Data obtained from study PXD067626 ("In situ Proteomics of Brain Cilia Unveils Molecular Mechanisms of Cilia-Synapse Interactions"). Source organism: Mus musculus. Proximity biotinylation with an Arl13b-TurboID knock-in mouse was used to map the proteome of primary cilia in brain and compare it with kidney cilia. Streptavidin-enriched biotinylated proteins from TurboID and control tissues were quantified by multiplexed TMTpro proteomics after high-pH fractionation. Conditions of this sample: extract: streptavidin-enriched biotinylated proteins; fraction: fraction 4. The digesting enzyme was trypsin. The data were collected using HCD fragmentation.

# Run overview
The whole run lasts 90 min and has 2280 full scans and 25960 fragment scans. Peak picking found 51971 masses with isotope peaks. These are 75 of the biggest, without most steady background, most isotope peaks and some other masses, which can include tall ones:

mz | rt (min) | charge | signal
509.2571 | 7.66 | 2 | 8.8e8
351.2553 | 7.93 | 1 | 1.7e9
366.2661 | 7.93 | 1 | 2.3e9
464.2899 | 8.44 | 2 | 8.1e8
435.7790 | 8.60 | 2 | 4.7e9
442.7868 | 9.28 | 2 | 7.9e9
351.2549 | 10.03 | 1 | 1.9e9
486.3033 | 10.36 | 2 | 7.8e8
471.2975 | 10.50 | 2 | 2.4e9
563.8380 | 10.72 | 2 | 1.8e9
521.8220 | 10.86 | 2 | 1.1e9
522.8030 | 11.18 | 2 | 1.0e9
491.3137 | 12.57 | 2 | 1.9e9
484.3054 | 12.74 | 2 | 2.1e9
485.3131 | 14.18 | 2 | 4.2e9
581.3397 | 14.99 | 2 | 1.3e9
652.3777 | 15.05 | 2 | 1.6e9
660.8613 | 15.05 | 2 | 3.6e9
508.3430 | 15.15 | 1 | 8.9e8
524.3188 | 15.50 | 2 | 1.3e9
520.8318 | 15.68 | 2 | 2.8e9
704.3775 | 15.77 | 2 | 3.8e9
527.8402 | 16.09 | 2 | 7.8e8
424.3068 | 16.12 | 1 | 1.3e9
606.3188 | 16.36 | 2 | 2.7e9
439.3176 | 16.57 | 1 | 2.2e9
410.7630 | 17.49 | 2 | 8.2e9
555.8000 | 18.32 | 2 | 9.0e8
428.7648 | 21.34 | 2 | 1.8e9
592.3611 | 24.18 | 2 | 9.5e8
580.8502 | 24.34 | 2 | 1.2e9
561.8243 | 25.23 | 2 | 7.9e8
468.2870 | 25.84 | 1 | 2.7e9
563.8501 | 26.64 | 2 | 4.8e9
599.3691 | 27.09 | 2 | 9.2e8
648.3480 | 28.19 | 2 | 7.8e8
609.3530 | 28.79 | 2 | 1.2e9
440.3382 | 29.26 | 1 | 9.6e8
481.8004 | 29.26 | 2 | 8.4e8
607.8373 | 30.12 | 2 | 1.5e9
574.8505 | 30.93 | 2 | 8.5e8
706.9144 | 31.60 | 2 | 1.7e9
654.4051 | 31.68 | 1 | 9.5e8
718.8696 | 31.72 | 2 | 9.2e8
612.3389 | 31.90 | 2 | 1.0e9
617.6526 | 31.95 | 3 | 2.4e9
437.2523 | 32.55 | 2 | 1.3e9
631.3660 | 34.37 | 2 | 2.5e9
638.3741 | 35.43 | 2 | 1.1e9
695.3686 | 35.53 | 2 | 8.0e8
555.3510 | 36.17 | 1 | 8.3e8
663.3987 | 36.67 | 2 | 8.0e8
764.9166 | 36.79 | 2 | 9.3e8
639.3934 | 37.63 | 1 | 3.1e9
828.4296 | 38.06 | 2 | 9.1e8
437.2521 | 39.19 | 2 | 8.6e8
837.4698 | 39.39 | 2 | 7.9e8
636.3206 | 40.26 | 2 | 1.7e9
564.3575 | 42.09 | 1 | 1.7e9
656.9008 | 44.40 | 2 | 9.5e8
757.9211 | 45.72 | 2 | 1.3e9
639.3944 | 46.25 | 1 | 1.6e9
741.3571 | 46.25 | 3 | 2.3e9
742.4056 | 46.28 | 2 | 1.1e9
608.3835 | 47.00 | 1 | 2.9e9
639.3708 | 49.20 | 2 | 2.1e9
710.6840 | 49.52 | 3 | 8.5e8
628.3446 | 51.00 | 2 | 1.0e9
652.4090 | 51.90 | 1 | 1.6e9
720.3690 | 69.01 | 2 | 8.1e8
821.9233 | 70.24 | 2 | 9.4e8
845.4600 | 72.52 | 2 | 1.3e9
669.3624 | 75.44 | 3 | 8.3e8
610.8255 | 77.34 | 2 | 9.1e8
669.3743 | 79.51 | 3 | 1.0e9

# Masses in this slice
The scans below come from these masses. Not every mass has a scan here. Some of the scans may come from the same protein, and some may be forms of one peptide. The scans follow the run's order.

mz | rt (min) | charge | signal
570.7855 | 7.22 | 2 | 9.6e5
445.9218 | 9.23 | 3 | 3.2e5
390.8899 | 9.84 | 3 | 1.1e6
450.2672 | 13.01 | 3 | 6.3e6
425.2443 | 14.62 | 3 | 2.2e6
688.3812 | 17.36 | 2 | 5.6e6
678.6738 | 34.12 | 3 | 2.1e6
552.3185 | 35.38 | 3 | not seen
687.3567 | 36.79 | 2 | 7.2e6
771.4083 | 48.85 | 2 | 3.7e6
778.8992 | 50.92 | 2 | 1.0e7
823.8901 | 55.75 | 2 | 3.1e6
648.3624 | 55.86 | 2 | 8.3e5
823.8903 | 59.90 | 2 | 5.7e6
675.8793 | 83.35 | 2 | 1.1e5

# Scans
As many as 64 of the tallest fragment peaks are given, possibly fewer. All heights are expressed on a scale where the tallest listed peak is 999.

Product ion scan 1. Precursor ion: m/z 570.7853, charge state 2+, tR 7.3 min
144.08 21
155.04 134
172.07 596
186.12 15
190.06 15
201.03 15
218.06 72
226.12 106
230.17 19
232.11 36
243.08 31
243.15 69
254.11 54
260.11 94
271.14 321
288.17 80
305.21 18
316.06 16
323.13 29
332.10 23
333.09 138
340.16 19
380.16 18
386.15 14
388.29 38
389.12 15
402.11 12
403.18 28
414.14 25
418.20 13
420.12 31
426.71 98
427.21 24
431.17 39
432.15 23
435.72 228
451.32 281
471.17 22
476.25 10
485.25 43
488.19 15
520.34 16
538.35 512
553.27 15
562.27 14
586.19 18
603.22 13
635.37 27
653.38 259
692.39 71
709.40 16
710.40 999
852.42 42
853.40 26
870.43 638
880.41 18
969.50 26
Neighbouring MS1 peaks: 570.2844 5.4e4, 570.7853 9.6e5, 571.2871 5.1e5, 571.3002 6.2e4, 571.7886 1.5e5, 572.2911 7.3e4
Fragment annotation:
144.08 → a2
155.04 → b2-17
172.07 → b2
190.06 → internal C[Carbamidomethyl]G-28
218.06 → internal C[Carbamidomethyl]G
232.11 → internal VC[Carbamidomethyl]-28
243.15 → a3
254.11 → b3-17
260.11 → internal VC[Carbamidomethyl]
271.14 → b3
305.21 → intact tag
333.09 → internal C[Carbamidomethyl]GD
403.18 → a4
414.14 → b4-17
420.12 → internal C[Carbamidomethyl]GDS
426.71 → y5-18^2
427.21 → y5-17^2
431.17 → b4
432.15 → internal VC[Carbamidomethyl]GD
435.72 → y5^2
451.32 → y1
471.17 → b5-17
476.25 → y6-18^2
485.25 → y6^2
488.19 → b5
520.34 → y2-18
538.35 → y2
562.27 → p-17^2
586.19 → b6-17
603.22 → b6
635.37 → y3-18
653.38 → y3
692.39 → y4-18
710.40 → y4
852.42 → y5-18
853.40 → y5-17
870.43 → y5
969.50 → y6
Candidates, best first:
  GNVC[Carbamidomethyl]GDSK[TMTpro] (high, 99%)

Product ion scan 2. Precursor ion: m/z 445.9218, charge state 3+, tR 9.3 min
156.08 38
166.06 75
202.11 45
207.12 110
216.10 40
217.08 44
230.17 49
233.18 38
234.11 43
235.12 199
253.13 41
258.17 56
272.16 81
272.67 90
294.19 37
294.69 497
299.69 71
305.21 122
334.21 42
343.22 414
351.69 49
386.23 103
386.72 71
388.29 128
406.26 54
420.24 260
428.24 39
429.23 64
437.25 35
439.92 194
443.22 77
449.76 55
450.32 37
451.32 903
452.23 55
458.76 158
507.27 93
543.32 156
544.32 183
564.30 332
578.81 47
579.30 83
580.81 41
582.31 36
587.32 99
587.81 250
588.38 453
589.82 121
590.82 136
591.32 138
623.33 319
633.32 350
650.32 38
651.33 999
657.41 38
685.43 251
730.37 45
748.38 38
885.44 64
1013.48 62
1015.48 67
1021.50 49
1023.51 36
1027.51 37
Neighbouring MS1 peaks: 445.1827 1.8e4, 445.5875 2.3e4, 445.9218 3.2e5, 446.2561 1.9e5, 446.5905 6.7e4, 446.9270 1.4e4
Fragment annotation:
207.12 → internal PH-28
235.12 → internal PH
294.69 → y2^2
305.21 → intact tag
343.22 → y3^2
420.24 → b1
439.92 → p-18^3
443.22 → b6^2
449.76 → y6-18^2
451.32 → y1
458.76 → y6^2
507.27 → b2
564.30 → b3
588.38 → y2
623.33 → a4
633.32 → b4-18
651.33 → b4
685.43 → y3
730.37 → b5-18
748.38 → b5
885.44 → b6
Candidates, best first:
  [TMTpro]-DSGSPHK[TMTpro] (high, 99%)

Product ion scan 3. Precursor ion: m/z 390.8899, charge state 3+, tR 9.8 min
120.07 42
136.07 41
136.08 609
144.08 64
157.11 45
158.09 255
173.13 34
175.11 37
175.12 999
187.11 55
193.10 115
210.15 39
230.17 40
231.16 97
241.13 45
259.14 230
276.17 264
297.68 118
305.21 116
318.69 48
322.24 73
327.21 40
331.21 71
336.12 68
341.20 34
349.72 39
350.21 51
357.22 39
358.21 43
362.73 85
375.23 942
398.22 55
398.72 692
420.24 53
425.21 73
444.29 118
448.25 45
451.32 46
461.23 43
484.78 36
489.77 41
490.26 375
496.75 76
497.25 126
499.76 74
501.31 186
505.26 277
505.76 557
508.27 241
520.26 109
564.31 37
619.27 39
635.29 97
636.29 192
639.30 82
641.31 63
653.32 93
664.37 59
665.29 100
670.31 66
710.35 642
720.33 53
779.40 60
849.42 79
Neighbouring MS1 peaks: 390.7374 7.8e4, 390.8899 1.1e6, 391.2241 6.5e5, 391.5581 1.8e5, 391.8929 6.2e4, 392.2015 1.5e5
Fragment annotation:
136.08 → imm(Y)
157.11 → y1-18
158.09 → y1-17
175.12 → y1
231.16 → b1^2
259.14 → y2-17
276.17 → y2
305.21 → intact tag
336.12 → internal GYD
341.20 → b3^2
357.22 → y3-18
358.21 → y3-17
375.23 → y3
398.72 → b4^2
448.25 → b5^2
489.77 → b6-18^2
490.26 → y4
501.31 → b2-17
653.32 → y5
664.37 → b3-17
710.35 → y6
779.40 → b4-17
Candidates, best first:
  [TMTpro]-RGYDVTR (high, 99%)

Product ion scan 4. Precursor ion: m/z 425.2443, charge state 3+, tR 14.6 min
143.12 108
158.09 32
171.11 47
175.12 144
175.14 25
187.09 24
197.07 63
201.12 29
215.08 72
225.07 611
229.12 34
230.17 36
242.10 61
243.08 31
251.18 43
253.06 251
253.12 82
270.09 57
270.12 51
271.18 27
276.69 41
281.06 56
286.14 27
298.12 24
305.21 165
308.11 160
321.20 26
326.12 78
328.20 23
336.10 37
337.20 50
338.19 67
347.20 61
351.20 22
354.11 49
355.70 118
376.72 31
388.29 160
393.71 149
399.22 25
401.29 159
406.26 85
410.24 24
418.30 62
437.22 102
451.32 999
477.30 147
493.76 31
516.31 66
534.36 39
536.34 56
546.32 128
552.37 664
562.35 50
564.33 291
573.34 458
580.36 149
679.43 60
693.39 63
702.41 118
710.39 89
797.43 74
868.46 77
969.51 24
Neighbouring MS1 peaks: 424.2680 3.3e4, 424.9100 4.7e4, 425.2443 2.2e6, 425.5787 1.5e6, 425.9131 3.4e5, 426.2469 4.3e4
Fragment annotation:
158.09 → y1-17
175.12 → y1
271.18 → y2-17
286.14 → internal GDL
305.21 → intact tag
351.20 → b4^2
355.70 → y6^2
399.22 → y7^2
401.29 → y3
406.26 → b1
437.22 → b6^2
477.30 → b2
493.76 → b7^2
516.31 → y4
536.34 → a3
546.32 → b3-18
564.33 → b3
573.34 → y5
710.39 → y6
797.43 → y7
868.46 → y8
Candidates, best first:
  [TMTpro]-TASHGDLIR (high, 99%)

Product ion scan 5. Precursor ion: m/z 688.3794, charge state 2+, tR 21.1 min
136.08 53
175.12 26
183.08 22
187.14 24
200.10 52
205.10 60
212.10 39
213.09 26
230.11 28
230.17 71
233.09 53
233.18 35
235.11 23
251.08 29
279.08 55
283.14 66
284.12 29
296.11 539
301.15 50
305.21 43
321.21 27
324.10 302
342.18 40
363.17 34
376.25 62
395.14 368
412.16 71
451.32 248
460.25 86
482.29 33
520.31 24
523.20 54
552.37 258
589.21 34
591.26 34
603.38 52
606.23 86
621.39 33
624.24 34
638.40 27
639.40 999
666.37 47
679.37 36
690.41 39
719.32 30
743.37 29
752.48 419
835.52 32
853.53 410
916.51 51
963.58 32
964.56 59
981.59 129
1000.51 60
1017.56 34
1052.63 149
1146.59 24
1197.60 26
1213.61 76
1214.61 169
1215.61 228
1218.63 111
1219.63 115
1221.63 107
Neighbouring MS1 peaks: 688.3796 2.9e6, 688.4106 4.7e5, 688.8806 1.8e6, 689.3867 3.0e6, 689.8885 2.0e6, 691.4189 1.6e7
Fragment annotation:
175.12 → y1
305.21 → intact tag
342.18 → y3-17
376.25 → b1
460.25 → y4
520.31 → b3
690.41 → b5
743.37 → y7
916.51 → b7
1000.51 → y10
1017.56 → b8
Candidates, best first:
  [TMTpro]-AGSLGPETPSR (fairly high, 90%)

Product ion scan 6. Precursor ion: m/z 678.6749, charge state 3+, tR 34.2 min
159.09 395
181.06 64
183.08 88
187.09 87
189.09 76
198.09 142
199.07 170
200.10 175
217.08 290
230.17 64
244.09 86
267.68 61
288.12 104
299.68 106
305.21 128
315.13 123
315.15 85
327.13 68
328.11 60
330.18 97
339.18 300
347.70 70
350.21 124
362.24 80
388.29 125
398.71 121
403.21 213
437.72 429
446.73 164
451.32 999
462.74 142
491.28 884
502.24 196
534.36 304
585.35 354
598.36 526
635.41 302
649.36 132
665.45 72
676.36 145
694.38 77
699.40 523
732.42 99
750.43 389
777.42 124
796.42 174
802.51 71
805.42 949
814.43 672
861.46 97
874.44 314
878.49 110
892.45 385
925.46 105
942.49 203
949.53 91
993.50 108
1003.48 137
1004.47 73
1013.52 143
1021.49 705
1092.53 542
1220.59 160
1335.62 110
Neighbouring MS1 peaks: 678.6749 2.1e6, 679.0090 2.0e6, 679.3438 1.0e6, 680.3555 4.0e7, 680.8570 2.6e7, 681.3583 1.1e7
Fragment annotation:
159.09 → imm(W)
189.09 → internal SE-28
199.07 → internal SE-18
200.10 → internal AQ
217.08 → internal SE
244.09 → internal QD
267.68 → y2-64^2
288.12 → internal SEA
299.68 → y2^2
305.21 → intact tag
315.13 → internal AQD
315.15 → internal WQ
350.21 → y3^2
362.24 → b1
398.71 → y4-18^2
451.32 → y1
462.74 → y5-18^2
491.28 → b2
534.36 → y2-64
598.36 → y2
635.41 → y3-64
649.36 → a3
699.40 → y3
750.43 → y4-64
777.42 → a4
796.42 → y4-18
805.42 → b4
814.43 → y4
874.44 → b5-18
878.49 → y5-64
892.45 → b5
925.46 → y5-17
942.49 → y5
949.53 → y6-64
993.50 → a6
1003.48 → b6-18
1004.47 → b6-17
1013.52 → y6
1021.49 → b6
1092.53 → b7
1220.59 → b8
1335.62 → b9
Candidates, best first:
  [TMTpro]-GEWQSEAQDTM[Oxidation]K[TMTpro] (high, 99%)

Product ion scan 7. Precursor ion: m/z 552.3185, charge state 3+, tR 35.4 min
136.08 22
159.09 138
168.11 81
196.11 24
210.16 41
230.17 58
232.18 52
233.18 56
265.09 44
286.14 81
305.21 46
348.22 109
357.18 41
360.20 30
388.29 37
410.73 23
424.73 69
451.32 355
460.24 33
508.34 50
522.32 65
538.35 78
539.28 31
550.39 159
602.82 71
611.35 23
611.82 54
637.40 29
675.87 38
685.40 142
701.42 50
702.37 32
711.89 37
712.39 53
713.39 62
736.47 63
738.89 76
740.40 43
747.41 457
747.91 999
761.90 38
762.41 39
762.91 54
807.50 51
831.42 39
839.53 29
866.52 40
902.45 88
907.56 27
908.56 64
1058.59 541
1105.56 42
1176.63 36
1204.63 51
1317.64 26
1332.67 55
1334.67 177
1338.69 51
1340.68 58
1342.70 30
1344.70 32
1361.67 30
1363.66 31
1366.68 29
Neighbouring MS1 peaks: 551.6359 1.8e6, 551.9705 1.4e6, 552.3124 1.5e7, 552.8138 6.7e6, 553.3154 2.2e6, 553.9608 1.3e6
Fragment annotation:
159.09 → imm(W)
305.21 → intact tag
360.20 → b3^2
424.73 → b4^2
451.32 → y1
460.24 → b5^2
550.39 → y2
602.82 → b7^2
611.35 → y7^2
702.37 → b3-17
736.47 → y3
807.50 → y4
831.42 → b4-17
902.45 → b5-17
1105.56 → b6
1176.63 → a7
1204.63 → b7
Candidates, best first:
  [TMTpro]-EREEAWVK[TMTpro] (high, 99%)

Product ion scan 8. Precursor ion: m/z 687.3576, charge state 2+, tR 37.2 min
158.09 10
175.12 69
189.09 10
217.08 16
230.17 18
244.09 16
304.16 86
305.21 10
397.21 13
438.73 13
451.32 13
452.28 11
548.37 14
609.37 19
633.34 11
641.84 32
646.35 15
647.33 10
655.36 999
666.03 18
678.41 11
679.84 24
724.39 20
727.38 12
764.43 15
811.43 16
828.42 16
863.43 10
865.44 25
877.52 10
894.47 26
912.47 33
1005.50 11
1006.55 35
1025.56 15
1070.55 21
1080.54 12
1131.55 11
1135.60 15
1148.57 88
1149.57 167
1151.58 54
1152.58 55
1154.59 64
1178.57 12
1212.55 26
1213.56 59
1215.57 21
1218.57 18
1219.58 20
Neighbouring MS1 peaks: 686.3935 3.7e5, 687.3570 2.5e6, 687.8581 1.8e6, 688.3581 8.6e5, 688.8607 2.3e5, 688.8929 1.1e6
Fragment annotation:
158.09 → y1-17
175.12 → y1
304.16 → y2
305.21 → intact tag
647.33 → y5
655.36 → p-64^2
727.38 → b4
764.43 → b5-64
828.42 → b5
865.44 → y7
877.52 → b6-64
1006.55 → b7-64
1070.55 → b7
1135.60 → b8-64
Candidates, best first:
  [TMTpro]-GM[Oxidation]AFTLEER (fairly high, 90%)

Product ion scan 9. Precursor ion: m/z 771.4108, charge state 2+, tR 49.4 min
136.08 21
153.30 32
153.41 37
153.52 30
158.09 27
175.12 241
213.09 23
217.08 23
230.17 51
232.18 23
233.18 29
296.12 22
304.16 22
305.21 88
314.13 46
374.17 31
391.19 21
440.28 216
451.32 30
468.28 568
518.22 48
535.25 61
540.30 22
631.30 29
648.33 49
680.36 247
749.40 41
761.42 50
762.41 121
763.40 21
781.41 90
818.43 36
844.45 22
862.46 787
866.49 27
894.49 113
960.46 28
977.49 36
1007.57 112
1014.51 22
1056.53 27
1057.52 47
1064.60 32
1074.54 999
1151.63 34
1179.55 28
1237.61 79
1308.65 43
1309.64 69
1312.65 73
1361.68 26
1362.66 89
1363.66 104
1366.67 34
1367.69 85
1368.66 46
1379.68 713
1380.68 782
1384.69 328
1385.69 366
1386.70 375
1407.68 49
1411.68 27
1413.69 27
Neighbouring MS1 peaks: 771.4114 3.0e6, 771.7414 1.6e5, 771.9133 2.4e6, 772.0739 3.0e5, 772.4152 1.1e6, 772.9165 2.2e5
Fragment annotation:
136.08 → imm(Y)
158.09 → y1-17
175.12 → y1
213.09 → internal PD
217.08 → internal DT
296.12 → internal PDT-18
304.16 → y2
305.21 → intact tag
314.13 → internal PDT
374.17 → y3-17
391.19 → y3
440.28 → a1
468.28 → b1
518.22 → y5-17
535.25 → y5
540.30 → internal PDTLL
631.30 → y6-17
648.33 → y6
680.36 → b3
761.42 → y7
762.41 → p-18^2
763.40 → b4-18
781.41 → b4
844.45 → y8-18
862.46 → y8
866.49 → a5
894.49 → b5
960.46 → y9-17
977.49 → y9
1007.57 → b6
1056.53 → y10-18
1057.52 → y10-17
1064.60 → b7
1074.54 → y10
1151.63 → b8
1367.69 → b10
Candidates, best first:
  [TMTpro]-YPDTLLGSSER (high, 99%)

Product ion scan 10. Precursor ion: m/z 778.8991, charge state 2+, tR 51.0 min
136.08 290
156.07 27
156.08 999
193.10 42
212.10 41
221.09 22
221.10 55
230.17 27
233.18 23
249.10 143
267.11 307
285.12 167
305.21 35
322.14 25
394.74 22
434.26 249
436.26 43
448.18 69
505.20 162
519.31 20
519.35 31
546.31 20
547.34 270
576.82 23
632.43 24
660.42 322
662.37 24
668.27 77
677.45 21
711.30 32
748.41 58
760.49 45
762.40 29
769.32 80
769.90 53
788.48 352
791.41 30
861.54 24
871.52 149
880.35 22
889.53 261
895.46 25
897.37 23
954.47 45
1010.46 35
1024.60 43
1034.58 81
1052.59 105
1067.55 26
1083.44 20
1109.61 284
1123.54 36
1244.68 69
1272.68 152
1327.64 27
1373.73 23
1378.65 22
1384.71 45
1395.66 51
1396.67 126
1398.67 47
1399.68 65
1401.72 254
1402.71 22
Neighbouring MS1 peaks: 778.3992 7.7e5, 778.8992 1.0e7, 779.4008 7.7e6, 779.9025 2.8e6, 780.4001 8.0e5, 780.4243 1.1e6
Fragment annotation:
136.08 → imm(Y)
156.08 → y1
193.10 → internal YG-28
221.09 → internal YG
267.11 → y2-18
285.12 → y2
305.21 → intact tag
322.14 → internal TYG
434.26 → b1
448.18 → y3
505.20 → y4
519.35 → a2
547.34 → b2
632.43 → a3
660.42 → b3
668.27 → y5
760.49 → a4
769.32 → y6
769.90 → p-18^2
788.48 → b4
861.54 → a5
871.52 → b5-18
880.35 → y7-17
889.53 → b5
897.37 → y7
1010.46 → y8
1024.60 → a6
1034.58 → b6-18
1052.59 → b6
1109.61 → b7
1123.54 → y9
1244.68 → a8
1272.68 → b8
1373.73 → a9
1401.72 → b9
Candidates, best first:
  [TMTpro]-EILQTYGYEH (high, 99%)

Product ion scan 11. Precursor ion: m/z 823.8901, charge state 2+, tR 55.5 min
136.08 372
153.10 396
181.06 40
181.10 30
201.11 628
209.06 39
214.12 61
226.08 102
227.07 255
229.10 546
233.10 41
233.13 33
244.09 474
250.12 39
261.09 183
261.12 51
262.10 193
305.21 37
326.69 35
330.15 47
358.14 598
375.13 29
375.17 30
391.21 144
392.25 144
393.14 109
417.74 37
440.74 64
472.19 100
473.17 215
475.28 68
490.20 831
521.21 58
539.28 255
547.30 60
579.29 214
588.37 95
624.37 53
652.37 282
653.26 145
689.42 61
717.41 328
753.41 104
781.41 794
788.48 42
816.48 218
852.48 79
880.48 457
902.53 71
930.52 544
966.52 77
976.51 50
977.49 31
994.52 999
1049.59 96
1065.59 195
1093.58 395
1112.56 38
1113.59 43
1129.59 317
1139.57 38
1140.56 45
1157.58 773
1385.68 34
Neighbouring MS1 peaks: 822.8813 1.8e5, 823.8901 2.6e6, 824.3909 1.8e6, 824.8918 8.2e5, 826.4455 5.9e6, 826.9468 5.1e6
Fragment annotation:
136.08 → imm(Y)
201.11 → internal PM-28
214.12 → internal VN
229.10 → internal PM
233.10 → internal ME-28
233.13 → internal YP-28
244.09 → y2-18
261.09 → internal ME
261.12 → internal YP
262.10 → y2
305.21 → intact tag
358.14 → internal PME
375.13 → y3-18
375.17 → internal NYP
392.25 → b1
393.14 → y3
472.19 → y4-18
473.17 → y4-17
475.28 → b2-64
490.20 → y4
521.21 → internal YPME
539.28 → b2
588.37 → b3-64
624.37 → a3
652.37 → b3
653.26 → y5
717.41 → b4-64
753.41 → a4
781.41 → b4
816.48 → b5-64
852.48 → a5
880.48 → b5
930.52 → b6-64
966.52 → a6
976.51 → b6-18
977.49 → b6-17
994.52 → b6
1093.58 → b7-64
1129.59 → a7
1139.57 → b7-18
1140.56 → b7-17
1157.58 → b7
1385.68 → b9
Candidates, best first:
  [TMTpro]-SM[Oxidation]LEVNYPMEN (high, 99%)

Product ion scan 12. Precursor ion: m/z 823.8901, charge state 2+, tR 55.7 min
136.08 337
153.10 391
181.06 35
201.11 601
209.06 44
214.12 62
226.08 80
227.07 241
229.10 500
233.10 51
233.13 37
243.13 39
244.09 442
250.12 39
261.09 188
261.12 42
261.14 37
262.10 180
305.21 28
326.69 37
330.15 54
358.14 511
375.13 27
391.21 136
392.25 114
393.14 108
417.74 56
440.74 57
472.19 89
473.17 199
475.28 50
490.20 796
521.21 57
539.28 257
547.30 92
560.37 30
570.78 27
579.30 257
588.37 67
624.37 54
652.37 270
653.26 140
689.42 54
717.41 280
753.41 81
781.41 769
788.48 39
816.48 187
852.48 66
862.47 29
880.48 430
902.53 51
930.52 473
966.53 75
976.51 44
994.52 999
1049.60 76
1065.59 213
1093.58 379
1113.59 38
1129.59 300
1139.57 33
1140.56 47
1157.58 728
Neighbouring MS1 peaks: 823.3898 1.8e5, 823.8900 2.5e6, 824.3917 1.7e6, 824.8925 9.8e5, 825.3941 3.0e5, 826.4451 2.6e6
The same precursor as scan 11 and at about the same time. Shared peaks include scan 11's b4, b5, b6, b7, y2, y3, y4 and y5.
Fragment annotation:
136.08 → imm(Y)
201.11 → internal PM-28
214.12 → internal VN
229.10 → internal PM
233.10 → internal ME-28
233.13 → internal YP-28
243.13 → internal LE
244.09 → y2-18
261.09 → internal ME
261.12 → internal YP
262.10 → y2
305.21 → intact tag
358.14 → internal PME
375.13 → y3-18
392.25 → b1
393.14 → y3
472.19 → y4-18
473.17 → y4-17
475.28 → b2-64
490.20 → y4
521.21 → internal YPME
539.28 → b2
588.37 → b3-64
624.37 → a3
652.37 → b3
653.26 → y5
717.41 → b4-64
753.41 → a4
781.41 → b4
816.48 → b5-64
852.48 → a5
862.47 → b5-18
880.48 → b5
930.52 → b6-64
966.53 → a6
976.51 → b6-18
994.52 → b6
1093.58 → b7-64
1129.59 → a7
1139.57 → b7-18
1140.56 → b7-17
1157.58 → b7
Candidates, best first:
  [TMTpro]-SM[Oxidation]LEVNYPMEN (high, 99%)

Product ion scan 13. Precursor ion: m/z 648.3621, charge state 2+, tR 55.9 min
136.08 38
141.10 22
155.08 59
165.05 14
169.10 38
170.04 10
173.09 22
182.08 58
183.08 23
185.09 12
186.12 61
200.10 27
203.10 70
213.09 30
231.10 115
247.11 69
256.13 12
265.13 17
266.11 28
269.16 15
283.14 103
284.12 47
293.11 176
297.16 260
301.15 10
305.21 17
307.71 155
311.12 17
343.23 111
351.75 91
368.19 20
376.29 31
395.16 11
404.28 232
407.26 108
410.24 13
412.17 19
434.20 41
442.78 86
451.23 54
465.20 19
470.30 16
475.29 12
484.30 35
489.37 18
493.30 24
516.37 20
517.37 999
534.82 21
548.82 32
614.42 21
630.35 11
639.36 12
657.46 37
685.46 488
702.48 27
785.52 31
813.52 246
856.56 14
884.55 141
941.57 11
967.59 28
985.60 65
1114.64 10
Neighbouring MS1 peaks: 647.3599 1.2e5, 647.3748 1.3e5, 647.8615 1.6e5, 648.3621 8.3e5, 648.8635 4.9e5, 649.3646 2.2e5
Fragment annotation:
136.08 → imm(Y)
141.10 → internal PA-28
155.08 → internal AT-18
169.10 → internal PA
173.09 → internal AT
182.08 → y1
200.10 → internal AQ
203.10 → internal TE-28
213.09 → internal TE-18
231.10 → internal TE
283.14 → internal QAT-18
293.11 → y2-18
297.16 → internal PAQ
301.15 → internal QAT
305.21 → intact tag
311.12 → y2
368.19 → internal PAQA
376.29 → a1
404.28 → b1
410.24 → internal LPAQ
412.17 → y3
465.20 → y4-18
489.37 → a2
517.37 → b2
614.42 → b3
639.36 → p-18^2
657.46 → a4
685.46 → b4
785.52 → a5
813.52 → b5
856.56 → a6
884.55 → b6
967.59 → b7-18
985.60 → b7
1114.64 → b8
Candidates, best first:
  [TMTpro]-VLPAQATEY (high, 99%)

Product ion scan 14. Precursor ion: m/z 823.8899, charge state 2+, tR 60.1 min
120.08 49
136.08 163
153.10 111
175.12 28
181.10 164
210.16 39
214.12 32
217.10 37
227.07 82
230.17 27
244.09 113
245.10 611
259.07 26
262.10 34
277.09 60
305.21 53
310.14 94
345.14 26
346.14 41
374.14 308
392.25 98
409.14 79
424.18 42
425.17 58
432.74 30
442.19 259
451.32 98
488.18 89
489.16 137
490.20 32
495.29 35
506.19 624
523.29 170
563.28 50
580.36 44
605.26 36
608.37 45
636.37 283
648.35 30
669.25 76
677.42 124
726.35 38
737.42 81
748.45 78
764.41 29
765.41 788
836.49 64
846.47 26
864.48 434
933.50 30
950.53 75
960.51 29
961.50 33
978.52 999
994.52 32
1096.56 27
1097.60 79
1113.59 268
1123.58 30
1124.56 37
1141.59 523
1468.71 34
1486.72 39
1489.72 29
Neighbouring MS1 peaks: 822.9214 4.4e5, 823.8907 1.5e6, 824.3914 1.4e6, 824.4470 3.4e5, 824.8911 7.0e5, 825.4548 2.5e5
Fragment annotation:
136.08 → imm(Y)
214.12 → internal VN
217.10 → internal PM[Oxidation]-28
244.09 → y2-18
245.10 → internal PM[Oxidation]
259.07 → internal M[Oxidation]E-18
262.10 → y2
277.09 → internal M[Oxidation]E
305.21 → intact tag
345.14 → y3-64
374.14 → internal PM[Oxidation]E
392.25 → b1
409.14 → y3
442.19 → y4-64
488.18 → y4-18
489.16 → y4-17
495.29 → a2
506.19 → y4
523.29 → b2
605.26 → y5-64
608.37 → a3
636.37 → b3
669.25 → y5
737.42 → a4
765.41 → b4
836.49 → a5
846.47 → b5-18
864.48 → b5
950.53 → a6
960.51 → b6-18
961.50 → b6-17
978.52 → b6
1113.59 → a7
1123.58 → b7-18
1124.56 → b7-17
1141.59 → b7
Candidates, best first:
  [TMTpro]-SMLEVNYPM[Oxidation]EN (high, 99%)

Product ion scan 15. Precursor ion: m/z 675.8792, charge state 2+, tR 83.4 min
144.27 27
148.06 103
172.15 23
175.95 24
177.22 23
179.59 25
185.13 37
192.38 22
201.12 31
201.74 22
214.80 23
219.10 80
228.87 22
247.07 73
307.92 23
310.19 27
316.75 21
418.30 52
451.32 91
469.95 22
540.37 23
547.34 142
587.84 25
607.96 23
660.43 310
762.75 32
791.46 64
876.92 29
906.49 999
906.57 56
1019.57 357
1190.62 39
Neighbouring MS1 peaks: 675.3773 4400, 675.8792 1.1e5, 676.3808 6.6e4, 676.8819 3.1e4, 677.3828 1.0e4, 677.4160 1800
Fragment annotation:
148.06 → y1
185.13 → internal IA
219.10 → y2
247.07 → internal MD
418.30 → b1
547.34 → b2
660.43 → b3
791.46 → b4
906.49 → b5
1019.57 → b6
Candidates, best first:
  [TMTpro]-LELMDIIAE (high, 99%)

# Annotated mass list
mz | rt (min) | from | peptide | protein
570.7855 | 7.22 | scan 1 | GNVC[Carbamidomethyl]GDSK[TMTpro] | Eef1a2
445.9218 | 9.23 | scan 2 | [TMTpro]-DSGSPHK[TMTpro] | Wnk2
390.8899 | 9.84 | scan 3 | [TMTpro]-RGYDVTR | Me3
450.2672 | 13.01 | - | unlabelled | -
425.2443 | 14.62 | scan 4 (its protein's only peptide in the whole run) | [TMTpro]-TASHGDLIR | Sez6l2 (rests on one peptide)
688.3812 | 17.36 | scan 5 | [TMTpro]-AGSLGPETPSR | Wnk2
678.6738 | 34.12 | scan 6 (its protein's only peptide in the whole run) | [TMTpro]-GEWQSEAQDTM[Oxidation]K[TMTpro] | Gabbr1 (rests on one peptide)
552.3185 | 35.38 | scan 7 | [TMTpro]-EREEAWVK[TMTpro] | Ppp2r5c
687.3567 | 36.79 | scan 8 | [TMTpro]-GM[Oxidation]AFTLEER | Me3
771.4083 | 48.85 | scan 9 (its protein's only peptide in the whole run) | [TMTpro]-YPDTLLGSSER | Kcnd2 (rests on one peptide)
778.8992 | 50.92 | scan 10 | [TMTpro]-EILQTYGYEH | Vps33a
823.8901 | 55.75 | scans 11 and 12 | [TMTpro]-SM[Oxidation]LEVNYPMEN | Actr2
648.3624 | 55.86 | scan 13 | [TMTpro]-VLPAQATEY | Snd1
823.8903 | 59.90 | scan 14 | [TMTpro]-SMLEVNYPM[Oxidation]EN | Actr2
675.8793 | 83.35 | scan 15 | [TMTpro]-LELMDIIAE | Vps33a

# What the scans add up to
- Scans 2 and 5: 2 peptides of Serine/threonine-protein kinase WNK2 (Wnk2, Q3UH66). These scans cover residues 1670-1676 and 1795-1805 of its 2149 residues.
- Scans 3 and 8: 2 peptides of NADP-dependent malic enzyme, mitochondrial (Me3, Q8BMF3). These scans cover residues 49-55 and 62-70 of its 604 residues.
- Scans 10 and 15: 2 peptides of Vacuolar protein sorting-associated protein 33A (Vps33a, Q9D2N9). These scans cover residues 87-95 and 433-442 of its 598 residues.